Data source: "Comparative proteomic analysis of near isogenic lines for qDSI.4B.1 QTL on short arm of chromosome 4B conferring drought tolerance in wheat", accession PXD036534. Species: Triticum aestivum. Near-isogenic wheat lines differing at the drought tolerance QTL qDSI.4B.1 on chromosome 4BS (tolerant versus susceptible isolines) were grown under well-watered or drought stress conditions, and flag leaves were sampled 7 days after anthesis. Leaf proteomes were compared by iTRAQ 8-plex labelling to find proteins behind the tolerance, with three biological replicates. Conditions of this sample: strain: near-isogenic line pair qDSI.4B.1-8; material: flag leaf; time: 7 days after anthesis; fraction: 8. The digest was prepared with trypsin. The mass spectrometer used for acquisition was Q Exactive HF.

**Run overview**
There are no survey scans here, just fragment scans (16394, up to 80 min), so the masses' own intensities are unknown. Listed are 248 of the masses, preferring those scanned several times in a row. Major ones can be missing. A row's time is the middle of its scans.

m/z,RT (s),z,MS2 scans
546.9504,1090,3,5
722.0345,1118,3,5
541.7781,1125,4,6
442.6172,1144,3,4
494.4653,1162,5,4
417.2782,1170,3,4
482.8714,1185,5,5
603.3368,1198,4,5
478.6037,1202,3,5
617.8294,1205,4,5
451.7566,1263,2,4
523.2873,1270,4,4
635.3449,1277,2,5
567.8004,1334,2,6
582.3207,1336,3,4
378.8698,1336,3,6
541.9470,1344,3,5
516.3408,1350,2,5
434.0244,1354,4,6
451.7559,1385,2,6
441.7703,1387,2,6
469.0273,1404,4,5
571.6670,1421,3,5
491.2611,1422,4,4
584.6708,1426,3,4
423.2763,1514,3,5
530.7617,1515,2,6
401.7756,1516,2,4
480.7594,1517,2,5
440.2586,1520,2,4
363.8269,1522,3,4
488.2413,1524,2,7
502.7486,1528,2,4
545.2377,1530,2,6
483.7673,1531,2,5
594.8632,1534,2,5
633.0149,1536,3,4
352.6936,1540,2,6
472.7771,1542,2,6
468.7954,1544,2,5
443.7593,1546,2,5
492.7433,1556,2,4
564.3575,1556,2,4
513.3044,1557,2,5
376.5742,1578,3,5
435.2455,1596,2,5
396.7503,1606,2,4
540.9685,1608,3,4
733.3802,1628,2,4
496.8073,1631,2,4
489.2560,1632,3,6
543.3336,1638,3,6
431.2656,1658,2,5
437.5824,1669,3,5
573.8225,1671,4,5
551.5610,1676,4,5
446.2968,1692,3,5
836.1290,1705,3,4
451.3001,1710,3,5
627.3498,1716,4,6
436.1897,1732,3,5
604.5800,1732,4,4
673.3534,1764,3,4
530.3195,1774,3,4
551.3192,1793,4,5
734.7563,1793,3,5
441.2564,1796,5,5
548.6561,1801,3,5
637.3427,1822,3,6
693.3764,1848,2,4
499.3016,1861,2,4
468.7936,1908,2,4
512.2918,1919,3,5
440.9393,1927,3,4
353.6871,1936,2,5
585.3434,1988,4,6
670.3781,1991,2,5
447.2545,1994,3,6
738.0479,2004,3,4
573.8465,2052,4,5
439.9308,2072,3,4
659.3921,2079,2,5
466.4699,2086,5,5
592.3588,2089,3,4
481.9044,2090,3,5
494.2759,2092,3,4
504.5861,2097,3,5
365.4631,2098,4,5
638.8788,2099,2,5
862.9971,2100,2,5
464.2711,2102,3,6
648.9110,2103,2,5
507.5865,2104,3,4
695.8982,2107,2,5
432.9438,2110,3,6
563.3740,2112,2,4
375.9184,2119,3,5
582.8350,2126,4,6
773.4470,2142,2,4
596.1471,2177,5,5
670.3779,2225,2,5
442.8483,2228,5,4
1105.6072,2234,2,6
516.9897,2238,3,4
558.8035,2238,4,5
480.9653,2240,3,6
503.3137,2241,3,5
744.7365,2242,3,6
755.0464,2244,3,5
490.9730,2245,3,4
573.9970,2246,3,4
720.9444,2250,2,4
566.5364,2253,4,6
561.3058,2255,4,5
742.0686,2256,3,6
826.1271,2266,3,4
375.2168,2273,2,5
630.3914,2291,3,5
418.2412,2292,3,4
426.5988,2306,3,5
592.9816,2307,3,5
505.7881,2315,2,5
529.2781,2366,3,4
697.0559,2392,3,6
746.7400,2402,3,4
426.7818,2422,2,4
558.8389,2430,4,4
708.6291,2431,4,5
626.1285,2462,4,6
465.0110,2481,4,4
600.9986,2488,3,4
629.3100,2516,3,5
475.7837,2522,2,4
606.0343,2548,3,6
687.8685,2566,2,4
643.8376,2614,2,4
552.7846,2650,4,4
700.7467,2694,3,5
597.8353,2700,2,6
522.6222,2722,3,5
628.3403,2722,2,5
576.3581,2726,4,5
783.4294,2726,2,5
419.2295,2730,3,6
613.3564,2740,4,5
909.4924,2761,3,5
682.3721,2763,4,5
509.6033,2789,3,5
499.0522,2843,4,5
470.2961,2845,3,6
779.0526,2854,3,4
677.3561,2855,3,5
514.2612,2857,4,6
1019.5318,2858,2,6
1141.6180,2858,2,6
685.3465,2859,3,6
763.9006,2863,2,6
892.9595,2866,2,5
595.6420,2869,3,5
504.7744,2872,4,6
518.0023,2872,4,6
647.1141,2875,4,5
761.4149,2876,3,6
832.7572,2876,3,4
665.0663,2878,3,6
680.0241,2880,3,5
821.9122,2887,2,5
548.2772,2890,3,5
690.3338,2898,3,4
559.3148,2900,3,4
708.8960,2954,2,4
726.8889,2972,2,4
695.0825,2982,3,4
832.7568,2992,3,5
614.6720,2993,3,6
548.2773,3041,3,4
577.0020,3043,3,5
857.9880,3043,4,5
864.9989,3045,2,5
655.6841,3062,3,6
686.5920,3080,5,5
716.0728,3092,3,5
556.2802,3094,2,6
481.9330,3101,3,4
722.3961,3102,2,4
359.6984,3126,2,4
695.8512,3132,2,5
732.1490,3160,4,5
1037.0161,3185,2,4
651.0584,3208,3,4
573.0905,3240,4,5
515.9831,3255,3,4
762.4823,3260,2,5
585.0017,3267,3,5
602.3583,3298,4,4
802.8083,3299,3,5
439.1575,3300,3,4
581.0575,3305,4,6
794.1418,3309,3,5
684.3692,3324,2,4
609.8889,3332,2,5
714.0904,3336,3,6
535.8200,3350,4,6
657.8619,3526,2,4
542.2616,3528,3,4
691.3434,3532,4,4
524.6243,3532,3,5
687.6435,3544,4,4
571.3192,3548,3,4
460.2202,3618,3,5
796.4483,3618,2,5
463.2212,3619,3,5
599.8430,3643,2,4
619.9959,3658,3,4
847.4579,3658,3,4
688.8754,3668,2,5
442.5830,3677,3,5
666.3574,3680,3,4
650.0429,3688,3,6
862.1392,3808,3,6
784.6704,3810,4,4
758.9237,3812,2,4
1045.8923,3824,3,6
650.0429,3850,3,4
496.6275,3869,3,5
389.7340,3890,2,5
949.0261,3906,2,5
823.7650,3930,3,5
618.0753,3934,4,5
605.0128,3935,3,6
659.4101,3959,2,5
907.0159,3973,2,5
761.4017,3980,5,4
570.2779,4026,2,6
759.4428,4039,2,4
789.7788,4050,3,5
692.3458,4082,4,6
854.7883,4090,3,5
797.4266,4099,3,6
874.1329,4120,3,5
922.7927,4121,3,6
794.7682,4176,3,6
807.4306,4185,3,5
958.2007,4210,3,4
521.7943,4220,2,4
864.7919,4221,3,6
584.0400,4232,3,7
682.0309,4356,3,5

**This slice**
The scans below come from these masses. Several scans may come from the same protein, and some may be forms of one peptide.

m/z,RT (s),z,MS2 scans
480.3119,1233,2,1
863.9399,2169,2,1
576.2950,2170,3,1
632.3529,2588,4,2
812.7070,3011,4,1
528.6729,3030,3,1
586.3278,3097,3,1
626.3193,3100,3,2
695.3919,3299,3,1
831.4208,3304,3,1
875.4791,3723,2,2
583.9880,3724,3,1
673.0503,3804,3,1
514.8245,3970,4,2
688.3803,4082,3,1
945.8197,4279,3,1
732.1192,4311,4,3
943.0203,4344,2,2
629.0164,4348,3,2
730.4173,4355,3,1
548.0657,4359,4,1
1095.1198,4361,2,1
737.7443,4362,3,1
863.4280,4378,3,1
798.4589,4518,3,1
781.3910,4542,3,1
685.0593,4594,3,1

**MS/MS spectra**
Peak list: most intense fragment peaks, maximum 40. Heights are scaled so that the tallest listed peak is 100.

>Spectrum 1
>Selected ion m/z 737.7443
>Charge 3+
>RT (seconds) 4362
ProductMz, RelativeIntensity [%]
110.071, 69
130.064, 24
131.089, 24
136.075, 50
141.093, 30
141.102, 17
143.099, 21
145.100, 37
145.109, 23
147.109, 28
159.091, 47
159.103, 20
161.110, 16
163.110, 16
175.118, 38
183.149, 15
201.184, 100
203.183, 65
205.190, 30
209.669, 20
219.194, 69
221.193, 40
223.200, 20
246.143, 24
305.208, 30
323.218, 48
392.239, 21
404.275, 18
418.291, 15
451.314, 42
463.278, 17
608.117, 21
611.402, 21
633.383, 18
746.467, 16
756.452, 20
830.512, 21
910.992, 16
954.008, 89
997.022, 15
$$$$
Assignments: y1+ 451.314, y4+ 756.452, b1+ 392.239, b2+ 463.278, b4+ 633.383, b5+ 746.467, tag ion 305.208
Peptide call: (+304.21)-SALGLSEGGPLFGFTK(+304.21) plus a sodium ion in place of a proton (+21.982 Da), site not determined
Estimated confidence: 0.40
Also possible: another sequence or form - 0.60
From: Photosystem II 22 kDa protein, chloroplastic (CFC21_048930, A0A9R1K2T9), if the peptide is right

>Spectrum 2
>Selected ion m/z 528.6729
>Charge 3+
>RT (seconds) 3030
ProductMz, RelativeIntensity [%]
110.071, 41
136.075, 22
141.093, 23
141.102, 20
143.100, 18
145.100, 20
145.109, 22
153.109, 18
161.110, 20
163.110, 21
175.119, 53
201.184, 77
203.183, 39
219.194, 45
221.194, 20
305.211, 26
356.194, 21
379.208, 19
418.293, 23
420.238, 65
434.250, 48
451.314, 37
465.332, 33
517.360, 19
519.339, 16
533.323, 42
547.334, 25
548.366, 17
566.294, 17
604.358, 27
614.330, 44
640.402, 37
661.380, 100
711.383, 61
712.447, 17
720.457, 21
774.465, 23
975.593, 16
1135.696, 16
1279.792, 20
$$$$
Assignments: y1+ 175.119, y3+ 379.208, y6++ 519.339, b1+ 434.250, b2+ 547.334, tag ion 305.211
Peptide call: (+304.21)-ELIK(+304.21)LGFR
Estimated confidence: 0.60
Also possible: another sequence or form - 0.40
From: NAD(P)-binding domain-containing protein (CFC21_066437, A0A9R1H657), if the peptide is right

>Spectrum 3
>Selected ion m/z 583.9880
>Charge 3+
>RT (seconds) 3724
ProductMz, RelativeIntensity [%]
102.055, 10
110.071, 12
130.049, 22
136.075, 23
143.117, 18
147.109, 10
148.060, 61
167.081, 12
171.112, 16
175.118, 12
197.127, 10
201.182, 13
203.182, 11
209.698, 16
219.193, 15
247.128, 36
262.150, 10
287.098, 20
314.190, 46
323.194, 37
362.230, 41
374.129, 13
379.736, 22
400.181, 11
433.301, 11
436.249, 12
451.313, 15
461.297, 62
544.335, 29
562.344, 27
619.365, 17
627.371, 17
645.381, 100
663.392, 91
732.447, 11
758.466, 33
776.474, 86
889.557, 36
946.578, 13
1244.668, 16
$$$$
Assignments: y1+ 148.060, y2+ 247.128, b1+ 362.230, b2+ 461.297, b3+ 562.344, b4+ 663.392, b5+ 776.474, b6+ 889.557, b7+ 946.578, y1-H2O+ 130.049, b3-H2O+ 544.335, b4-H2O+ 645.381, b5-H2O+ 758.466, b11-H2O+ 1244.668, a2+ 433.301, internal-IG-CO 143.117, internal-IG 171.112, internal-GGGD 287.098, immonium E 102.055
Peptide call: (+304.21)-GVTTIIGGGDSVAAVE
Estimated confidence: 0.99
Also possible: -
From: Phosphoglycerate kinase, chloroplastic (P12782)

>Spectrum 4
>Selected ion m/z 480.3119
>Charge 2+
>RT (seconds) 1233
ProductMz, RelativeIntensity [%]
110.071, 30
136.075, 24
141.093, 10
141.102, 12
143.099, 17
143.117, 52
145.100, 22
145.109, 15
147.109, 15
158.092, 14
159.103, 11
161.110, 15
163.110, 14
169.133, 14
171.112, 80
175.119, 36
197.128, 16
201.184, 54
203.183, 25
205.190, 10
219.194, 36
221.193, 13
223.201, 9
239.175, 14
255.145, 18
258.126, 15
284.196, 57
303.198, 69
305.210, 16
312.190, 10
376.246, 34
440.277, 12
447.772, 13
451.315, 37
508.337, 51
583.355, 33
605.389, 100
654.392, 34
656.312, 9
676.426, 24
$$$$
Assignments: y1+ 451.315, y2+ 508.337, y3+ 605.389, y4+ 676.426, b2+ 171.112, b3+ 284.196, a2+ 143.117, tag ion 305.210
Peptide call: AVIAPGK(+304.21)
Estimated confidence: 0.98
Also possible: -
From: Photosystem II 22 kDa protein, chloroplastic (CFC21_048930, A0A9R1K2T9)

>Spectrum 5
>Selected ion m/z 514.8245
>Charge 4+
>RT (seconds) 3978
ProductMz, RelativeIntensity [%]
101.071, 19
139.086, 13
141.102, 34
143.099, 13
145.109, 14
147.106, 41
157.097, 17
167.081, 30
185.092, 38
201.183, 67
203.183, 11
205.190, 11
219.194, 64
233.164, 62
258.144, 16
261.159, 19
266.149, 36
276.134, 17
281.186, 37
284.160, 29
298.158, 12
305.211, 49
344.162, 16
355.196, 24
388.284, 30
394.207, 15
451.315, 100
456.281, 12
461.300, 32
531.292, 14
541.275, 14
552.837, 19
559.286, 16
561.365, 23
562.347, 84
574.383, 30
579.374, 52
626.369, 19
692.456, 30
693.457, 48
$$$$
Assignments: y1+ 451.315, y2+ 579.374, y3+ 692.456, b2+ 261.159, b3+ 693.457, b8++ 552.837, b9++ 626.369, y2-H2O+ 561.365, y2-NH3+ 562.347, a2+ 233.164, internal-SVA 258.144, internal-PSV-H2O 266.149, internal-AGF 276.134, internal-PSV 284.160, internal-PSVA 355.196, internal-PSVAGF 559.286, immonium Q 101.071, tag ion 305.211
Peptide call: FLK(+304.21)PSVAGFLLQK(+304.21)
Estimated confidence: 0.99
Also possible: -
From: Phosphoglycerate kinase, chloroplastic (P12782)

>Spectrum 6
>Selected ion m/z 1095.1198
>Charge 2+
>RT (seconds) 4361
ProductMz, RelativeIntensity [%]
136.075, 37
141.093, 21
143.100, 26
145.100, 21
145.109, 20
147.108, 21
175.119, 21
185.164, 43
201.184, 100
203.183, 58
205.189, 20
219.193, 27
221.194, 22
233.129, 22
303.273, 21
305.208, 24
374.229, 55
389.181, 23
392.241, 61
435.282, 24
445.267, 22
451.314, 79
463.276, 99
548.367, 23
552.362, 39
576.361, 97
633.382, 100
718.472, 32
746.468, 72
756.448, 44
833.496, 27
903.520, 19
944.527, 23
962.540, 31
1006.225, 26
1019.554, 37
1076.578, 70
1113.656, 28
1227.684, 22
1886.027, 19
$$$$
Assignments: y1+ 451.314, y2+ 552.362, y4+ 756.448, y5+ 903.520, y7+ 1113.656, y9+ 1227.684, b1+ 392.241, b2+ 463.276, b3+ 576.361, b4+ 633.382, b5+ 746.468, b6+ 833.496, b7+ 962.540, b8+ 1019.554, b9+ 1076.578, b2-H2O+ 445.267, b7-H2O+ 944.527, a2+ 435.282, a3+ 548.367, a5+ 718.472, tag ion 305.208
Peptide call: (+304.21)-SALGLSEGGPLFGFTK(+304.21)
Estimated confidence: 0.99
Also possible: -
From: Photosystem II 22 kDa protein, chloroplastic (CFC21_048930, A0A9R1K2T9)

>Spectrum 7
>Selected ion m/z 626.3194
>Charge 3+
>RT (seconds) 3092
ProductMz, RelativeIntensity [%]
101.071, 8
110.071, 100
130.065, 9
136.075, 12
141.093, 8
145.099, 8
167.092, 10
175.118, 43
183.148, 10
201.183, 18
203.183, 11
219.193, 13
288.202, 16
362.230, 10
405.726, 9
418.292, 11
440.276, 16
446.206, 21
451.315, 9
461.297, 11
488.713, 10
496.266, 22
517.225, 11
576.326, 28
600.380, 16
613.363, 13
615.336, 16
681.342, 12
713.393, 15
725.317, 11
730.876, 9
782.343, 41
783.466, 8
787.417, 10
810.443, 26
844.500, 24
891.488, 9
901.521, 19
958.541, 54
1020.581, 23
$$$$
Assignments: y1+ 175.118, y6+ 600.380, y8+ 844.500, y9+ 901.521, y10+ 958.541, b1+ 362.230, b2+ 461.297, b3+ 576.326, b4+ 725.317, b5+ 782.343, b7++ 488.713, b8++ 517.225, immonium H 110.071
Peptide call: (+304.21)-GVDC(+45.99)GHGGPFGAVVVR
Estimated confidence: 0.99
Also possible: -
From: CMP/dCMP-type deaminase domain-containing protein (LOC123087782, A0A3B6N0B4)

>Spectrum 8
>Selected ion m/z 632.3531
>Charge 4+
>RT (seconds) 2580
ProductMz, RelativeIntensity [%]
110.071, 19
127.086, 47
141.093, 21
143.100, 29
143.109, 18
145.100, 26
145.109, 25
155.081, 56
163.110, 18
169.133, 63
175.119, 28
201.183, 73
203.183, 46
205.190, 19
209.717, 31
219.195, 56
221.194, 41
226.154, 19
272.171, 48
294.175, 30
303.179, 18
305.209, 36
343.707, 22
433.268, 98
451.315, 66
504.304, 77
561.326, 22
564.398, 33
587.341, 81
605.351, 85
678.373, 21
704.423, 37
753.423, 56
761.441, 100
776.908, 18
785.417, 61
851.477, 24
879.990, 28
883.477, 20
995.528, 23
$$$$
Assignments: y1+ 451.315, y2+ 564.398, y11++ 785.417, y13++ 883.477, b1+ 433.268, b2+ 504.304, b3+ 605.351, b4+ 704.423, b5+ 761.441, y11-NH3++ 776.908, y13-CH4SO++ 851.477, b3-H2O+ 587.341, internal-GP-CO 127.086, internal-GP 155.081, tag ion 305.209
Peptide call: (+304.21)-QATVGPVNTARPGM(+15.99)FDLK(+304.21)
Estimated confidence: 0.90
Also possible: -
From: ACB domain-containing protein (LOC123088315, A0A3B6I0D2)

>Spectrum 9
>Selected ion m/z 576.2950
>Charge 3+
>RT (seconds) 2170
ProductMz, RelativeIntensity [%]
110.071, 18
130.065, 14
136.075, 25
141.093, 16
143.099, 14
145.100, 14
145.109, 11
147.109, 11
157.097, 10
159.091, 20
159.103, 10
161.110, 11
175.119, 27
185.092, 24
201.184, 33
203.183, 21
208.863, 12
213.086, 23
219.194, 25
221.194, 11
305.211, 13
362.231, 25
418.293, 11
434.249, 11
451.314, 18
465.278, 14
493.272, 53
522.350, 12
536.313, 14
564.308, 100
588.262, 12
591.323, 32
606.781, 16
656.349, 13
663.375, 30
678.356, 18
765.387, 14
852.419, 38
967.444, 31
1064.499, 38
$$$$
Assignments: y1+ 175.119, y5+ 591.323, y6+ 678.356, y7+ 765.387, y8+ 852.419, y9+ 967.444, y10+ 1064.499, b1+ 362.231, b2+ 493.272, b3+ 564.308, b4+ 663.375, a2+ 465.278, a3+ 536.313, internal-GV 157.097, internal-SP 185.092, internal-PD 213.086, immonium Y 136.075, tag ion 305.211
Peptide call: (+304.21)-GMAVPDSSSPYGVR
Estimated confidence: 0.99
Also possible: -
From: Lipoxygenase (CFC21_060313, A0A9R1KFG8)

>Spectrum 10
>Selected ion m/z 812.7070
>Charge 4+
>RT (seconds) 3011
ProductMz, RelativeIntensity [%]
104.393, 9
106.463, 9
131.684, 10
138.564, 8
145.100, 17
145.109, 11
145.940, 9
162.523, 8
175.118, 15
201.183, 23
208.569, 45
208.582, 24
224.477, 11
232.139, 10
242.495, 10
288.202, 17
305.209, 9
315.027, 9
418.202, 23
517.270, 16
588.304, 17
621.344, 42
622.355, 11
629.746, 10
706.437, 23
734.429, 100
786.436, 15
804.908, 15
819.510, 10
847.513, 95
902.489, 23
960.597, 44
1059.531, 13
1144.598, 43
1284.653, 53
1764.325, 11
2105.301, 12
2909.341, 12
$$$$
Assignments: y1+ 175.118, y2+ 232.139, y4+ 418.202, y5+ 517.270, y6+ 588.304, y8+ 786.436, y11+ 1059.531, y13+ 1284.653, y15++ 902.489, y20++ 1144.598, b4+ 621.344, b5+ 734.429, b6+ 847.513, b7+ 960.597, a5+ 706.437, tag ion 305.209
Peptide call: (+304.21)-TTGGILLPSTAQSK(+304.21)PQSGEVVAVGEGR
Estimated confidence: 0.99
Also possible: -
From: 20 kDa chaperonin, chloroplastic (LOC123145770, A0A3B6QMC3)

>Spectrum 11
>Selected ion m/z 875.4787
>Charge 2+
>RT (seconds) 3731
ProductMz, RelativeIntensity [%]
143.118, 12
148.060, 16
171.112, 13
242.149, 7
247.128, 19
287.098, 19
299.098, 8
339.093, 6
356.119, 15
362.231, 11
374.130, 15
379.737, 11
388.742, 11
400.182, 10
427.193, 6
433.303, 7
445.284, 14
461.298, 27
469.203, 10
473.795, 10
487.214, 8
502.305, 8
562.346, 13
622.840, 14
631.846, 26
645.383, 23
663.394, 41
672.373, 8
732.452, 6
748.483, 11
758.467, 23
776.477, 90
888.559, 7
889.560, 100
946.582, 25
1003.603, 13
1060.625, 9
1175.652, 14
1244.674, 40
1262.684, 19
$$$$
The same neutral mass as scan 3, at another charge and at about the same time. Shared peaks include scan 3's b2+, b3+, b4+, b5+, b6+, b7+, y1+ and y2+.
Assignments: y1+ 148.060, y2+ 247.128, b1+ 362.231, b2+ 461.298, b3+ 562.346, b4+ 663.394, b5+ 776.477, b6+ 889.560, b7+ 946.582, b8+ 1003.603, b9+ 1060.625, b10+ 1175.652, b11+ 1262.684, b4-H2O+ 645.383, b5-H2O+ 758.467, b11-H2O+ 1244.674, a2+ 433.303, a5+ 748.483, internal-IG-CO 143.118, internal-IG 171.112, internal-VAA 242.149, internal-GGGD 287.098
Peptide call: (+304.21)-GVTTIIGGGDSVAAVE
Estimated confidence: 0.99
Also possible: -
From: Phosphoglycerate kinase, chloroplastic (P12782)

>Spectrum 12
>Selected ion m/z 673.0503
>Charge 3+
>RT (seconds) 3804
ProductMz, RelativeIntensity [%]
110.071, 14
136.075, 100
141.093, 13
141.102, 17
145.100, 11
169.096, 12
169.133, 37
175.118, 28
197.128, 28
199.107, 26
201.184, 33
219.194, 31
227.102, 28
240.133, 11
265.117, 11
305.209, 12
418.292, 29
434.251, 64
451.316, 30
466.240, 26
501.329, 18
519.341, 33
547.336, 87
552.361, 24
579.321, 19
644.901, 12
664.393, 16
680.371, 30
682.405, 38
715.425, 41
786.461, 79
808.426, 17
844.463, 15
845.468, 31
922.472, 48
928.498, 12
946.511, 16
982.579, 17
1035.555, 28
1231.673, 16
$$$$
Assignments: y1+ 175.118, y4+ 466.240, y5+ 579.321, y6+ 680.371, y7+ 808.426, y8+ 922.472, y9+ 1035.555, y11+ 1231.673, b1+ 434.251, b2+ 547.336, b4+ 715.425, b5+ 786.461, b7+ 982.579, a2+ 519.341, internal-PA-CO 141.102, internal-PA 169.096, internal-PV-CO 169.133, internal-PV 197.128, internal-PAA 240.133, immonium Y 136.075, tag ion 305.209
Peptide call: (+304.21)-EIPAAPVINQTLGYAR
Estimated confidence: 0.99
Also possible: -
From: PCI domain-containing protein (CFC21_056459, A0A9R1GHC7)
Likely co-fragmented peptide: (+304.21)-LTYYTPEYETK(+304.21) [z=3] - y1+ 451.316, y2+ 552.361, b3+ 682.405, y4+ 844.463, b4+ 845.468, b5+ 946.511

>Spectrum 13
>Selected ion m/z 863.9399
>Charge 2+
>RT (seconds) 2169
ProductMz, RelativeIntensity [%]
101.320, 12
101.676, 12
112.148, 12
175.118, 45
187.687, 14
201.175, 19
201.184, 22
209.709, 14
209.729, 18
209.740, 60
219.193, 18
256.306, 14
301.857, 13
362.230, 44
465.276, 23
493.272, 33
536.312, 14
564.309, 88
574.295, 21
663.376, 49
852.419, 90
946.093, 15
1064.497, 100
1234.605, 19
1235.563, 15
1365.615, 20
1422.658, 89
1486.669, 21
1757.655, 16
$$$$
The same neutral mass as scan 9, in a different charge state and at about the same time. Shared peaks include that scan's b1+, b2+, b3+, b4+, y1+, y8+ and y10+.
Assignments: y1+ 175.118, y8+ 852.419, y10+ 1064.497, y12+ 1234.605, b1+ 362.230, b2+ 493.272, b3+ 564.309, b4+ 663.376, y5-NH3+ 574.295, a2+ 465.276, a3+ 536.312
Peptide call: (+304.21)-GMAVPDSSSPYGVR
Estimated confidence: 0.90
Also possible: -
From: Lipoxygenase (CFC21_060313, A0A9R1KFG8)

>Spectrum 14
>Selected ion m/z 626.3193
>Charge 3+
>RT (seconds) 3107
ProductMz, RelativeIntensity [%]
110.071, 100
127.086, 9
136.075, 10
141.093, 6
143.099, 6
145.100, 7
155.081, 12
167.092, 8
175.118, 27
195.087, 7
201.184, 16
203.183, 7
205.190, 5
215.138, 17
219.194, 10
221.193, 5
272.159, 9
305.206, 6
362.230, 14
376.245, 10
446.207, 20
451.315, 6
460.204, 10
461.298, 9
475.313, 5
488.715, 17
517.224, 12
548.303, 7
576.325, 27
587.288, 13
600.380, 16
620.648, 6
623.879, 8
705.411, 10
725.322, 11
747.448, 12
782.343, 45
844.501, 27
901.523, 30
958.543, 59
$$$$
Same precursor as scan 7 and at about the same time. Shared peaks include that scan's b5+, b7++, b8++, y1+, y6+, y8+, y9+ and y10+.
Assignments: y1+ 175.118, y6+ 600.380, y7+ 747.448, y8+ 844.501, y9+ 901.523, y10+ 958.543, y11++ 548.303, b1+ 362.230, b2+ 461.298, b3+ 576.325, b4+ 725.322, b5+ 782.343, b6++ 460.204, b7++ 488.715, b8++ 517.224, prec-NH3+++ 620.648, internal-GP-CO 127.086, internal-GP 155.081, internal-GH-CO 167.092, internal-GH 195.087, immonium H 110.071
Peptide call: (+304.21)-GVDC(+45.99)GHGGPFGAVVVR
Estimated confidence: 0.99
Also possible: -
From: CMP/dCMP-type deaminase domain-containing protein (LOC123087782, A0A3B6N0B4)

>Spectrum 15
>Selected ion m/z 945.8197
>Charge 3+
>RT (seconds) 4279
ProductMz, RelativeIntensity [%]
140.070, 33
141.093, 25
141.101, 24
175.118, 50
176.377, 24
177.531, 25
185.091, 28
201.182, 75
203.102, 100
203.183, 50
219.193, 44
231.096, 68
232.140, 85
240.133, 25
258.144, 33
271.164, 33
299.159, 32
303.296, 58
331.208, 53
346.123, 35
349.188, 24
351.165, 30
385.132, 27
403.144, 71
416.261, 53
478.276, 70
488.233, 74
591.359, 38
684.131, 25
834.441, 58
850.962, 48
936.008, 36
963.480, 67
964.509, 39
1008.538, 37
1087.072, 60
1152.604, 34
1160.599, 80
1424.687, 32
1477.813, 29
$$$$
Assignments: y1+ 175.118, y2+ 232.140, y3+ 331.208, y4+ 478.276, y5+ 591.359, y7+ 834.441, y8+ 963.480, y12++ 850.962, y14++ 936.008, y18++ 1087.072, y19++ 1160.599, b2+ 231.096, b3+ 346.123, b4+ 403.144, b4-H2O+ 385.132, a2+ 203.102
Peptide call: TEDGIFGTSGGIGFTK(+304.21)ENELFVGR
Estimated confidence: 0.99
Also possible: -
From: Photosystem II 22 kDa protein, chloroplastic (CFC21_048930, A0A9R1K2T9)

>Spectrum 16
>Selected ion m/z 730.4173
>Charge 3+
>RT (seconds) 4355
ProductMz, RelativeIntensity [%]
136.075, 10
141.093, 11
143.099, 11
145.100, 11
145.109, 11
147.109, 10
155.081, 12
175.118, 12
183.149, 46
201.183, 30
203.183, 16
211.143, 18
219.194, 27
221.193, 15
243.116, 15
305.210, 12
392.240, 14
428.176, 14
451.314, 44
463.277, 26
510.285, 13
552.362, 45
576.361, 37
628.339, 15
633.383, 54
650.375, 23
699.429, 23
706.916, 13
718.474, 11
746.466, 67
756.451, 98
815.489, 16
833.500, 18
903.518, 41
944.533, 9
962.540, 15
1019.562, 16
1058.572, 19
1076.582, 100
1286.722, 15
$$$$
Same neutral mass as scan 6, at another charge and at about the same time. Recurring here: scan 6's b6+, b7+, b8+, b9+, y1+, y2+, y4+ and y5+.
Assignments: y1+ 451.314, y2+ 552.362, y3+ 699.429, y4+ 756.451, y5+ 903.518, b1+ 392.240, b2+ 463.277, b3+ 576.361, b4+ 633.383, b5+ 746.466, b6+ 833.500, b7+ 962.540, b8+ 1019.562, b9+ 1076.582, b11+ 1286.722, b6-H2O+ 815.489, b7-H2O+ 944.533, b9-H2O+ 1058.572, a5+ 718.474, internal-GP 155.081, internal-PL-CO 183.149, internal-PL 211.143, tag ion 305.210
Peptide call: (+304.21)-SALGLSEGGPLFGFTK(+304.21)
Estimated confidence: 0.99
Also possible: -
From: Photosystem II 22 kDa protein, chloroplastic (CFC21_048930, A0A9R1K2T9)

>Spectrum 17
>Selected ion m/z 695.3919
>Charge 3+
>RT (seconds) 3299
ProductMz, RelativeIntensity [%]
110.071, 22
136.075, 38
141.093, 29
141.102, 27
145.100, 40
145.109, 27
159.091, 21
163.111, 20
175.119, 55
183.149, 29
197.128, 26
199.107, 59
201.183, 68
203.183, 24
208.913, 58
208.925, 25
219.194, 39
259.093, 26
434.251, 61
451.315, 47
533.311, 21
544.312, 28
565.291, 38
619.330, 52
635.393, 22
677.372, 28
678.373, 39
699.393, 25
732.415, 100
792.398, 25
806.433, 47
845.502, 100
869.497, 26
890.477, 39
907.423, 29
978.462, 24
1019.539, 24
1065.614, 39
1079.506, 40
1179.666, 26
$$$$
Assignments: y1+ 175.119, y4+ 869.497, y6+ 1065.614, y6++ 533.311, y7+ 1179.666, b1+ 434.251, b2+ 565.291, b3+ 678.373, b5+ 806.433, b7+ 1019.539
Peptide call: (+304.21)-EMLAGVNPVC(+45.99)IK(+304.21)R
Estimated confidence: 0.98
Also possible: -
From: Lipoxygenase (CFC21_060313, A0A9R1KFG8)

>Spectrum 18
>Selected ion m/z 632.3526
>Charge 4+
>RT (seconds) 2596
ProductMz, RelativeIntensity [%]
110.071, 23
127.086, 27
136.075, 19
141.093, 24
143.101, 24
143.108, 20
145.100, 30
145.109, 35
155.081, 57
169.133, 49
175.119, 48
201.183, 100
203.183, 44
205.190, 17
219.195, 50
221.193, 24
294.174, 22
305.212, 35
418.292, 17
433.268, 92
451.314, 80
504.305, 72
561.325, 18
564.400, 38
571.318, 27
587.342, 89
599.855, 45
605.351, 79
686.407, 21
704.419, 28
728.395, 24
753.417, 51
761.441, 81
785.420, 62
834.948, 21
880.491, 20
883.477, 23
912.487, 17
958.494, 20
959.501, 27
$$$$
The same precursor as scan 8 and at about the same time. Shared peaks include scan 8's b2+, b3+, b4+, b5+, y1+, y2+, y11++ and y13++.
Assignments: y1+ 451.314, y2+ 564.400, y10++ 728.395, y11++ 785.420, y12++ 834.948, y13++ 883.477, b1+ 433.268, b2+ 504.305, b3+ 605.351, b4+ 704.419, b5+ 761.441, y11-CH4SO++ 753.417, b3-H2O+ 587.342, b4-H2O+ 686.407, internal-GP-CO 127.086, internal-GP 155.081, tag ion 305.212
Peptide call: (+304.21)-QATVGPVNTARPGM(+15.99)FDLK(+304.21)
Estimated confidence: 0.98
Also possible: -
From: ACB domain-containing protein (LOC123088315, A0A3B6I0D2)

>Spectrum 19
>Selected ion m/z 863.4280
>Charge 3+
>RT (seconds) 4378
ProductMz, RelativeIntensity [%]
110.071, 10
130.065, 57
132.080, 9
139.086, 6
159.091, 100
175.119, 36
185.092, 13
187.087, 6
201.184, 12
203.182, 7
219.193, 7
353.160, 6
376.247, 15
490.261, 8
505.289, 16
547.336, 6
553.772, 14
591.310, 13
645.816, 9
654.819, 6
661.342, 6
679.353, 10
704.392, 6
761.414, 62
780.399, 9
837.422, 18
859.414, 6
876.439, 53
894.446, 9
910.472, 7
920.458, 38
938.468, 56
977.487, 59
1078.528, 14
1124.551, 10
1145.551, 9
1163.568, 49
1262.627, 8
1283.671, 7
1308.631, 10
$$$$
Assignments: -
Peptide call: unidentified

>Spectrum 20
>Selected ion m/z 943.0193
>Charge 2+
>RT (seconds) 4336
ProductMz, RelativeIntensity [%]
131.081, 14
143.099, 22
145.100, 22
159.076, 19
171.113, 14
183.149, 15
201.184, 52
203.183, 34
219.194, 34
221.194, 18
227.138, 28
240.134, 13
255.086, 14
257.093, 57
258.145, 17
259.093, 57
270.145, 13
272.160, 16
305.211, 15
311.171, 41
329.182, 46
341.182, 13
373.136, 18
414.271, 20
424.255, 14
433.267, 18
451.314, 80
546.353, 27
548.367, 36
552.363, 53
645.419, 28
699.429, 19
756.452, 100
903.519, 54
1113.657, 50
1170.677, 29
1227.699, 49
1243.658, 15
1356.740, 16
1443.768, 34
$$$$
Compared with scan 6, this peptide measures about 304.20 Da lighter. Shared peaks include that scan's y1+, y2+, y4+, y5+, y7+ and y9+. Shifted by that mass: that scan's b2+ to 159.076, b3+ to 272.160, b4+ to 329.182.
Assignments: y1+ 451.314, y2+ 552.363, y3+ 699.429, y4+ 756.452, y5+ 903.519, y7+ 1113.657, y8+ 1170.677, y9+ 1227.699, y10+ 1356.740, y11+ 1443.768, b2+ 159.076, b3+ 272.160, b4+ 329.182, b4-H2O+ 311.171, b5-H2O+ 424.255, a2+ 131.081, internal-LG 171.113, internal-GLS-H2O 240.134, internal-GLS 258.145, tag ion 305.211
Peptide call: SALGLSEGGPLFGFTK(+304.21)
Estimated confidence: 0.99
Also possible: -
From: Photosystem II 22 kDa protein, chloroplastic (CFC21_048930, A0A9R1K2T9)

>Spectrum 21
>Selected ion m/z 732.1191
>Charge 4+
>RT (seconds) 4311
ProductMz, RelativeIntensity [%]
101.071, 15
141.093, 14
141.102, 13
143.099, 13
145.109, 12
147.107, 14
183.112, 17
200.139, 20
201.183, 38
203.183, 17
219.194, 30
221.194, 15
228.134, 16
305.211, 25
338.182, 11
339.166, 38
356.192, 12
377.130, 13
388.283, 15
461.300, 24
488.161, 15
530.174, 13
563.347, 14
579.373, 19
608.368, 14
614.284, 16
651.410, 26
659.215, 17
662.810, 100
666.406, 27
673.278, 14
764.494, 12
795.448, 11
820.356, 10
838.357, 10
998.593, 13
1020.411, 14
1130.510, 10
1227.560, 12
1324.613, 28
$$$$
Assignments: -
Peptide call: no reliable match

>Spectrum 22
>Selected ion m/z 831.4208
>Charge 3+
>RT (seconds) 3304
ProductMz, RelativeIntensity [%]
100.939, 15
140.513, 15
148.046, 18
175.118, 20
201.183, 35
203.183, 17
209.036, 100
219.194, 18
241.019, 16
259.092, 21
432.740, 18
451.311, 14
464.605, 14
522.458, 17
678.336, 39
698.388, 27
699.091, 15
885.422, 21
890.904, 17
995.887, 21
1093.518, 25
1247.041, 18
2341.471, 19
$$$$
Assignments: -
Peptide call: unknown

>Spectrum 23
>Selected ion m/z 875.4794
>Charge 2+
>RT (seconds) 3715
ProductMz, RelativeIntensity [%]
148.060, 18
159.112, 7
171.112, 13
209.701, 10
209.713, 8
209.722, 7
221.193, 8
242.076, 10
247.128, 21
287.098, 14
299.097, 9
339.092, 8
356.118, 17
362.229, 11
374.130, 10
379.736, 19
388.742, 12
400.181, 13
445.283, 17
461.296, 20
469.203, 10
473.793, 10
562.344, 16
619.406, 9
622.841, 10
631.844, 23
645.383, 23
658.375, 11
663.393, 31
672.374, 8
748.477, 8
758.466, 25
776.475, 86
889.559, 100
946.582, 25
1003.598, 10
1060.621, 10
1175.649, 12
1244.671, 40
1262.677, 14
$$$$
The same precursor as scan 11 and at about the same time. Recurring here: scan 11's b6+, b7+, b8+, b9+, b10+, b11+, y1+ and y2+.
Assignments: y1+ 148.060, y2+ 247.128, b1+ 362.229, b2+ 461.296, b3+ 562.344, b4+ 663.393, b5+ 776.475, b6+ 889.559, b7+ 946.582, b8+ 1003.598, b9+ 1060.621, b10+ 1175.649, b11+ 1262.677, b4-H2O+ 645.383, b5-H2O+ 758.466, b11-H2O+ 1244.671, a5+ 748.477, internal-IG 171.112, internal-GGGD 287.098
Peptide call: (+304.21)-GVTTIIGGGDSVAAVE
Estimated confidence: 0.99
Also possible: -
From: Phosphoglycerate kinase, chloroplastic (P12782)

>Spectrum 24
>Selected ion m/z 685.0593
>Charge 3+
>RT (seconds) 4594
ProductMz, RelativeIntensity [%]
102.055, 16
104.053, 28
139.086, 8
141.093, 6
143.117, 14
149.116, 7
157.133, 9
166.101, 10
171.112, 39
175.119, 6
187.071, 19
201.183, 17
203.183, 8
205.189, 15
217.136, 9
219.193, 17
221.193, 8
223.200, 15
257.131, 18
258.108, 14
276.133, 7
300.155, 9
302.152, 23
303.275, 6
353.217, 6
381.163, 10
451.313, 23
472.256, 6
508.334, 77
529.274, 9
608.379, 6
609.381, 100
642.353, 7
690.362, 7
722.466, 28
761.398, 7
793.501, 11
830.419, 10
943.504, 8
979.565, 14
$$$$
Assignments: y1+ 451.313, y2+ 508.334, y3+ 609.381, y4+ 722.466, y5+ 793.501, y7+ 979.565, b2+ 171.112, b3+ 302.152, b5+ 472.256, b7+ 690.362, b8+ 761.398, y4-NH3++ 353.217, b9-H2O+ 830.419, b10-H2O+ 943.504, a2+ 143.117, internal-GE 187.071, internal-GEA 258.108, internal-GFA 276.133, internal-LGE 300.155, immonium E 102.055, immonium M 104.053
Peptide call: VAMIGFAASILGEAITGK(+304.21)
Estimated confidence: 0.99
Also possible: -
From: Photosystem II 22 kDa protein, chloroplastic (CFC21_048930, A0A9R1K2T9)

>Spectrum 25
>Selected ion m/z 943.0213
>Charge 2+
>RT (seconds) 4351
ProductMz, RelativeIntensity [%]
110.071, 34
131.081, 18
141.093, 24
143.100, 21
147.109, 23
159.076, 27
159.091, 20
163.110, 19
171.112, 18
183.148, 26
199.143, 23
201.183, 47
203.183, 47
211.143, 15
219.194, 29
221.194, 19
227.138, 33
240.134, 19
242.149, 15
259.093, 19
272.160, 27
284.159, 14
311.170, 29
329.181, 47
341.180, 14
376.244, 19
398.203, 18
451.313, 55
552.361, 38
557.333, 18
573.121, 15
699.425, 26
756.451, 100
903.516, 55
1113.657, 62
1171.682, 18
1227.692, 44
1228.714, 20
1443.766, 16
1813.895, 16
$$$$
Same precursor as scan 20 and at about the same time. The peaks in common include that scan's y1+, y2+, y3+, y4+, y5+, y7+, y9+ and y11+.
Assignments: y1+ 451.313, y2+ 552.361, y3+ 699.425, y4+ 756.451, y5+ 903.516, y7+ 1113.657, y9+ 1227.692, y11+ 1443.766, b2+ 159.076, b3+ 272.160, b4+ 329.181, b4-H2O+ 311.170, a2+ 131.081, internal-LG 171.112, internal-PL-CO 183.148, internal-PL 211.143, internal-ALG 242.149
Peptide call: SALGLSEGGPLFGFTK(+304.21)
Estimated confidence: 0.99
Also possible: -
From: Photosystem II 22 kDa protein, chloroplastic (CFC21_048930, A0A9R1K2T9)

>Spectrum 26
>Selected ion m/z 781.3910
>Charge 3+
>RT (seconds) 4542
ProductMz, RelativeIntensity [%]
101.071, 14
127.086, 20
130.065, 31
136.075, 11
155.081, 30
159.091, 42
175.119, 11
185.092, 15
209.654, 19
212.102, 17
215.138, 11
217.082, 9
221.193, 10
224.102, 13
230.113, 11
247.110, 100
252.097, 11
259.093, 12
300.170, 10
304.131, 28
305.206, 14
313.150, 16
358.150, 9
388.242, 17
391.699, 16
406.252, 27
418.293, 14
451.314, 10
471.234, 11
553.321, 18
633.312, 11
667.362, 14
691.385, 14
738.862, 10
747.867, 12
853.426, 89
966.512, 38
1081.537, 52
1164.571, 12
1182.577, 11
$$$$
Assignments: y2+ 247.110, y3+ 304.131, b1+ 406.252, b2+ 553.321, b3+ 667.362, b5+ 853.426, b6+ 966.512, b7+ 1081.537, b8+ 1182.577, b8-H2O+ 1164.571, internal-GP-CO 127.086, internal-GP 155.081, internal-TQ-H2O 212.102, internal-TI 215.138, internal-DT 217.082, internal-TQ 230.113, internal-IW 300.170, internal-WNG 358.150, internal-IWNG 471.234, immonium Q 101.071, immonium W 159.091
Peptide call: (+304.21)-TFNDALDTTQTIIWNGPM
Estimated confidence: 0.90
Also possible: -
From: Phosphoglycerate kinase, chloroplastic (P12782)

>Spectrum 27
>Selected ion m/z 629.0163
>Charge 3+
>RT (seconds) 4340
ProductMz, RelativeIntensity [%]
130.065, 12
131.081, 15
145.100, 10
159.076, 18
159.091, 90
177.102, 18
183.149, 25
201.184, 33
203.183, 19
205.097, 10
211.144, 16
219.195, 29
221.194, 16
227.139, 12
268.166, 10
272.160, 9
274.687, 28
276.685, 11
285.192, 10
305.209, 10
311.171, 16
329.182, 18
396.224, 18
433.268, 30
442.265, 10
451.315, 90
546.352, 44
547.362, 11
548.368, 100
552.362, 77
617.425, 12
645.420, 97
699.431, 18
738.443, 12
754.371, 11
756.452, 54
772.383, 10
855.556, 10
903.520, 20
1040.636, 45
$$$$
The same neutral mass as scan 25, in a different charge state and at about the same time. Shared peaks include that scan's b2+, b3+, b4+, y1+, y2+, y3+, y4+ and y5+.
Assignments: y1+ 451.315, y2+ 552.362, y2++ 276.685, y3+ 699.431, y4+ 756.452, y5+ 903.520, b2+ 159.076, b3+ 272.160, b4+ 329.182, b5+ 442.265, b9+ 772.383, y4-H2O+ 738.443, b4-H2O+ 311.171, b9-H2O+ 754.371, a2+ 131.081, internal-GPL 268.166, tag ion 305.209
Peptide call: SALGLSEGGPLFGFTK(+304.21)
Estimated confidence: 0.99
Also possible: -
From: Photosystem II 22 kDa protein, chloroplastic (CFC21_048930, A0A9R1K2T9)

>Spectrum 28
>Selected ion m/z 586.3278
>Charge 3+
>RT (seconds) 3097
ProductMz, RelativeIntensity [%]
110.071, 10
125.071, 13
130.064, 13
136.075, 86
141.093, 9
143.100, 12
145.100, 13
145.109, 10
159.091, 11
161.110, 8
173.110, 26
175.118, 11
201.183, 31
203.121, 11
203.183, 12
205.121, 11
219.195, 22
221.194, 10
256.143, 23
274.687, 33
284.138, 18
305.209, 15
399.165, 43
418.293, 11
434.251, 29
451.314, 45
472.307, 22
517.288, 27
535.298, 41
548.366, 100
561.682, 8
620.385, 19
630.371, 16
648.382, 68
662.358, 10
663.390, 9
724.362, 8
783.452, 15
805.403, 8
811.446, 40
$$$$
Assignments: y1+ 451.314, y2+ 548.366, y2++ 274.687, y3+ 663.390, y8++ 662.358, b1+ 434.251, b2+ 535.298, b3+ 648.382, b4+ 811.446, b2-H2O+ 517.288, b3-H2O+ 630.371, a3+ 620.385, a4+ 783.452, internal-PW-CO 256.143, internal-PW 284.138, internal-PWD 399.165, immonium Y 136.075, immonium W 159.091, tag ion 305.209
Peptide call: (+304.21)-ETLYPWDPK(+304.21)
Estimated confidence: 0.99
Also possible: -
From: aconitate hydratase (LOC123061060, A0A3B6EEA8)

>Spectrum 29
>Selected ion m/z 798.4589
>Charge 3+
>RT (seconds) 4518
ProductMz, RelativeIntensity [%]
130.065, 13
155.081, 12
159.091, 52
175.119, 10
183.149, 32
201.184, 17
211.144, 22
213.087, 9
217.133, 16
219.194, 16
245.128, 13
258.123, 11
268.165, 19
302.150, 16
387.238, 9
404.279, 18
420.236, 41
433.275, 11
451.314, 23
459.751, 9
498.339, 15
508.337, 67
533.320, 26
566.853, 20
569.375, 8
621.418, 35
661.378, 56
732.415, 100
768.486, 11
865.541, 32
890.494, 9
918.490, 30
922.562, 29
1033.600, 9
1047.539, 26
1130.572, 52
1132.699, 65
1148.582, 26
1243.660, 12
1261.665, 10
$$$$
Assignments: y1+ 451.314, y2+ 508.337, y3+ 621.418, y4+ 768.486, y5+ 865.541, y5++ 433.275, y6+ 922.562, y8+ 1132.699, y8++ 566.853, b1+ 420.236, b2+ 533.320, b3+ 661.378, b4+ 732.415, b5+ 918.490, b6+ 1047.539, b7+ 1148.582, b8+ 1261.665, b7-H2O+ 1130.572, b8-H2O+ 1243.660, a5+ 890.494, internal-GP 155.081, internal-IP-CO 183.149, internal-IP 211.144, internal-PF-CO 217.133, internal-PF 245.128, internal-AW 258.123, internal-PLG 268.165, internal-GPF 302.150, immonium W 159.091
Peptide call: (+304.21)-DIQAWETIPLGPFLGK(+304.21)
Estimated confidence: 0.99
Also possible: -
From: Fumarylacetoacetase (LOC123132585, A0A3B6NP66)

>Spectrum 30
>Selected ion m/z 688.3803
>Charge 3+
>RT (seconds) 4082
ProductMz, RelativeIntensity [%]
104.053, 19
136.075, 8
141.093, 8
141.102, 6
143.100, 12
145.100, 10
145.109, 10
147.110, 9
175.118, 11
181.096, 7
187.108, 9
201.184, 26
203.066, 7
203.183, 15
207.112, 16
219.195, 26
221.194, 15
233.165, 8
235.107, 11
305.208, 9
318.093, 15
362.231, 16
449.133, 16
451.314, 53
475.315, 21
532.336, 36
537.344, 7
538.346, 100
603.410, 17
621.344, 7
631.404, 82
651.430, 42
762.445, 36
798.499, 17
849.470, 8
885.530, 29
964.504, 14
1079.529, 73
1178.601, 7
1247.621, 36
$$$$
Assignments: y1+ 451.314, y2+ 538.346, y3+ 651.430, y4+ 798.499, y5+ 885.530, b1+ 362.231, b2+ 475.315, b3+ 532.336, b4+ 631.404, b5+ 762.445, b6+ 849.470, b7+ 964.504, b8+ 1079.529, b9+ 1178.601, b10-H2O+ 1247.621, a4+ 603.410, internal-VS 187.108, internal-SD 203.066, internal-SF-CO 207.112, internal-SF 235.107, internal-SDD 318.093, internal-MSDD 449.133, immonium M 104.053
Peptide call: (+304.21)-GLGVMSDDVSFLSK(+304.21)
Estimated confidence: 0.99
Also possible: -
From: RCK N-terminal domain-containing protein (LOC123119283, A0A3B6MKC7)

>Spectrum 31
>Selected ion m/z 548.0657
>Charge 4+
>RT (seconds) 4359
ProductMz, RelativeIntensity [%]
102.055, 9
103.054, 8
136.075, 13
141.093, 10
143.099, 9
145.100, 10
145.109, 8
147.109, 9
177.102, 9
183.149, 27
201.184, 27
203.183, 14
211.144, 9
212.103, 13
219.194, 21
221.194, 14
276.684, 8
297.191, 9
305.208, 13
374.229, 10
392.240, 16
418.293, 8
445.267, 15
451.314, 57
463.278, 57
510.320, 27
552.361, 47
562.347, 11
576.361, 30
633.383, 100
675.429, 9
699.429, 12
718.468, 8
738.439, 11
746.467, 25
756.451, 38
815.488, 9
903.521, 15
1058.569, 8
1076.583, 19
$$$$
The same neutral mass as scan 16, at another charge and at about the same time. The peaks in common include that scan's b4+, b5+, b9+, y1+, y2+, y3+, y4+ and y5+.
Assignments: y1+ 451.314, y2+ 552.361, y2++ 276.684, y3+ 699.429, y4+ 756.451, y5+ 903.521, b1+ 392.240, b2+ 463.278, b3+ 576.361, b4+ 633.383, b5+ 746.467, b9+ 1076.583, y4-H2O+ 738.439, b2-H2O+ 445.267, b6-H2O+ 815.488, b9-H2O+ 1058.569, a5+ 718.468, internal-PL-CO 183.149, internal-PL 211.144, internal-GGP 212.103, immonium E 102.055, tag ion 305.208
Peptide call: (+304.21)-SALGLSEGGPLFGFTK(+304.21)
Estimated confidence: 0.99
Also possible: -
From: Photosystem II 22 kDa protein, chloroplastic (CFC21_048930, A0A9R1K2T9)

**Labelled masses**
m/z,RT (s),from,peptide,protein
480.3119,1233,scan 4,AVIAPGK(+304.21),"Photosystem II 22 kDa protein, chloroplastic (A0A9R1K2T9)"
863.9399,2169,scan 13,(+304.21)-GMAVPDSSSPYGVR,Lipoxygenase (A0A9R1KFG8)
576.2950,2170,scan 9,(+304.21)-GMAVPDSSSPYGVR,Lipoxygenase (A0A9R1KFG8)
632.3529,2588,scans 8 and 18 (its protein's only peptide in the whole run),(+304.21)-QATVGPVNTARPGM(+15.99)FDLK(+304.21),ACB domain-containing protein (A0A3B6I0D2) (rests on one peptide)
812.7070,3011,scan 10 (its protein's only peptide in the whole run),(+304.21)-TTGGILLPSTAQSK(+304.21)PQSGEVVAVGEGR,"20 kDa chaperonin, chloroplastic (A0A3B6QMC3) (rests on one peptide)"
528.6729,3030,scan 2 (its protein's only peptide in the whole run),(+304.21)-ELIK(+304.21)LGFR (uncertain),"NAD(P)-binding domain-containing protein (A0A9R1H657), if the peptide is right (rests on one peptide)"
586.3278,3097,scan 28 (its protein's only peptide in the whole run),(+304.21)-ETLYPWDPK(+304.21),aconitate hydratase (A0A3B6EEA8) (rests on one peptide)
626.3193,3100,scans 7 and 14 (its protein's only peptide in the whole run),(+304.21)-GVDC(+45.99)GHGGPFGAVVVR,CMP/dCMP-type deaminase domain-containing protein (A0A3B6N0B4) (rests on one peptide)
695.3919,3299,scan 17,(+304.21)-EMLAGVNPVC(+45.99)IK(+304.21)R,Lipoxygenase (A0A9R1KFG8)
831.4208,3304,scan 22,unlabelled,-
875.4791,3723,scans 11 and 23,(+304.21)-GVTTIIGGGDSVAAVE,"Phosphoglycerate kinase, chloroplastic (P12782)"
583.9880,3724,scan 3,(+304.21)-GVTTIIGGGDSVAAVE,"Phosphoglycerate kinase, chloroplastic (P12782)"
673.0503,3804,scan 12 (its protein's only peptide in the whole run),(+304.21)-EIPAAPVINQTLGYAR,PCI domain-containing protein (A0A9R1GHC7) (rests on one peptide)
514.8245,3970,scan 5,FLK(+304.21)PSVAGFLLQK(+304.21),"Phosphoglycerate kinase, chloroplastic (P12782)"
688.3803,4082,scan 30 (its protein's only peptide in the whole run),(+304.21)-GLGVMSDDVSFLSK(+304.21),RCK N-terminal domain-containing protein (A0A3B6MKC7) (rests on one peptide)
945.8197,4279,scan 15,TEDGIFGTSGGIGFTK(+304.21)ENELFVGR,"Photosystem II 22 kDa protein, chloroplastic (A0A9R1K2T9)"
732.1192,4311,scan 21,unlabelled,-
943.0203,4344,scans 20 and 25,SALGLSEGGPLFGFTK(+304.21),"Photosystem II 22 kDa protein, chloroplastic (A0A9R1K2T9)"
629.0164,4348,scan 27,SALGLSEGGPLFGFTK(+304.21),"Photosystem II 22 kDa protein, chloroplastic (A0A9R1K2T9)"
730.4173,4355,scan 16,(+304.21)-SALGLSEGGPLFGFTK(+304.21),"Photosystem II 22 kDa protein, chloroplastic (A0A9R1K2T9)"
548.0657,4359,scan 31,(+304.21)-SALGLSEGGPLFGFTK(+304.21),"Photosystem II 22 kDa protein, chloroplastic (A0A9R1K2T9)"
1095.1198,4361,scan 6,(+304.21)-SALGLSEGGPLFGFTK(+304.21),"Photosystem II 22 kDa protein, chloroplastic (A0A9R1K2T9)"
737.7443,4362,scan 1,"(+304.21)-SALGLSEGGPLFGFTK(+304.21) and a sodium ion in place of a proton (+21.982 Da), position not fixed by the fragments (only a guess)","Photosystem II 22 kDa protein, chloroplastic (A0A9R1K2T9), if the peptide is right"
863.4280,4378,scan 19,unlabelled,-
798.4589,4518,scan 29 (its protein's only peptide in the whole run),(+304.21)-DIQAWETIPLGPFLGK(+304.21),Fumarylacetoacetase (A0A3B6NP66) (rests on one peptide)
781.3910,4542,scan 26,(+304.21)-TFNDALDTTQTIIWNGPM,"Phosphoglycerate kinase, chloroplastic (P12782)"
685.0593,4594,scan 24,VAMIGFAASILGEAITGK(+304.21),"Photosystem II 22 kDa protein, chloroplastic (A0A9R1K2T9)"

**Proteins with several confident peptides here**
- Scans 3, 5, 11, 23 and 26: 3 peptides of Phosphoglycerate kinase, chloroplastic (P12782). These scans cover residues 237-249, 378-395 and 421-436 of its 480 residues.
- Scans 4, 6, 15, 16, 20, 24, 25, 27 and 31: 4 peptides of Photosystem II 22 kDa protein, chloroplastic (CFC21_048930, A0A9R1K2T9). These scans cover residues 80-121, 175-181 and 185-200 of its 273 residues. Scan 1 may belong here too.
- Scans 9, 13 and 17: 2 peptides of Lipoxygenase (CFC21_060313, A0A9R1KFG8). These scans cover residues 374-386 and 619-632 of its 878 residues.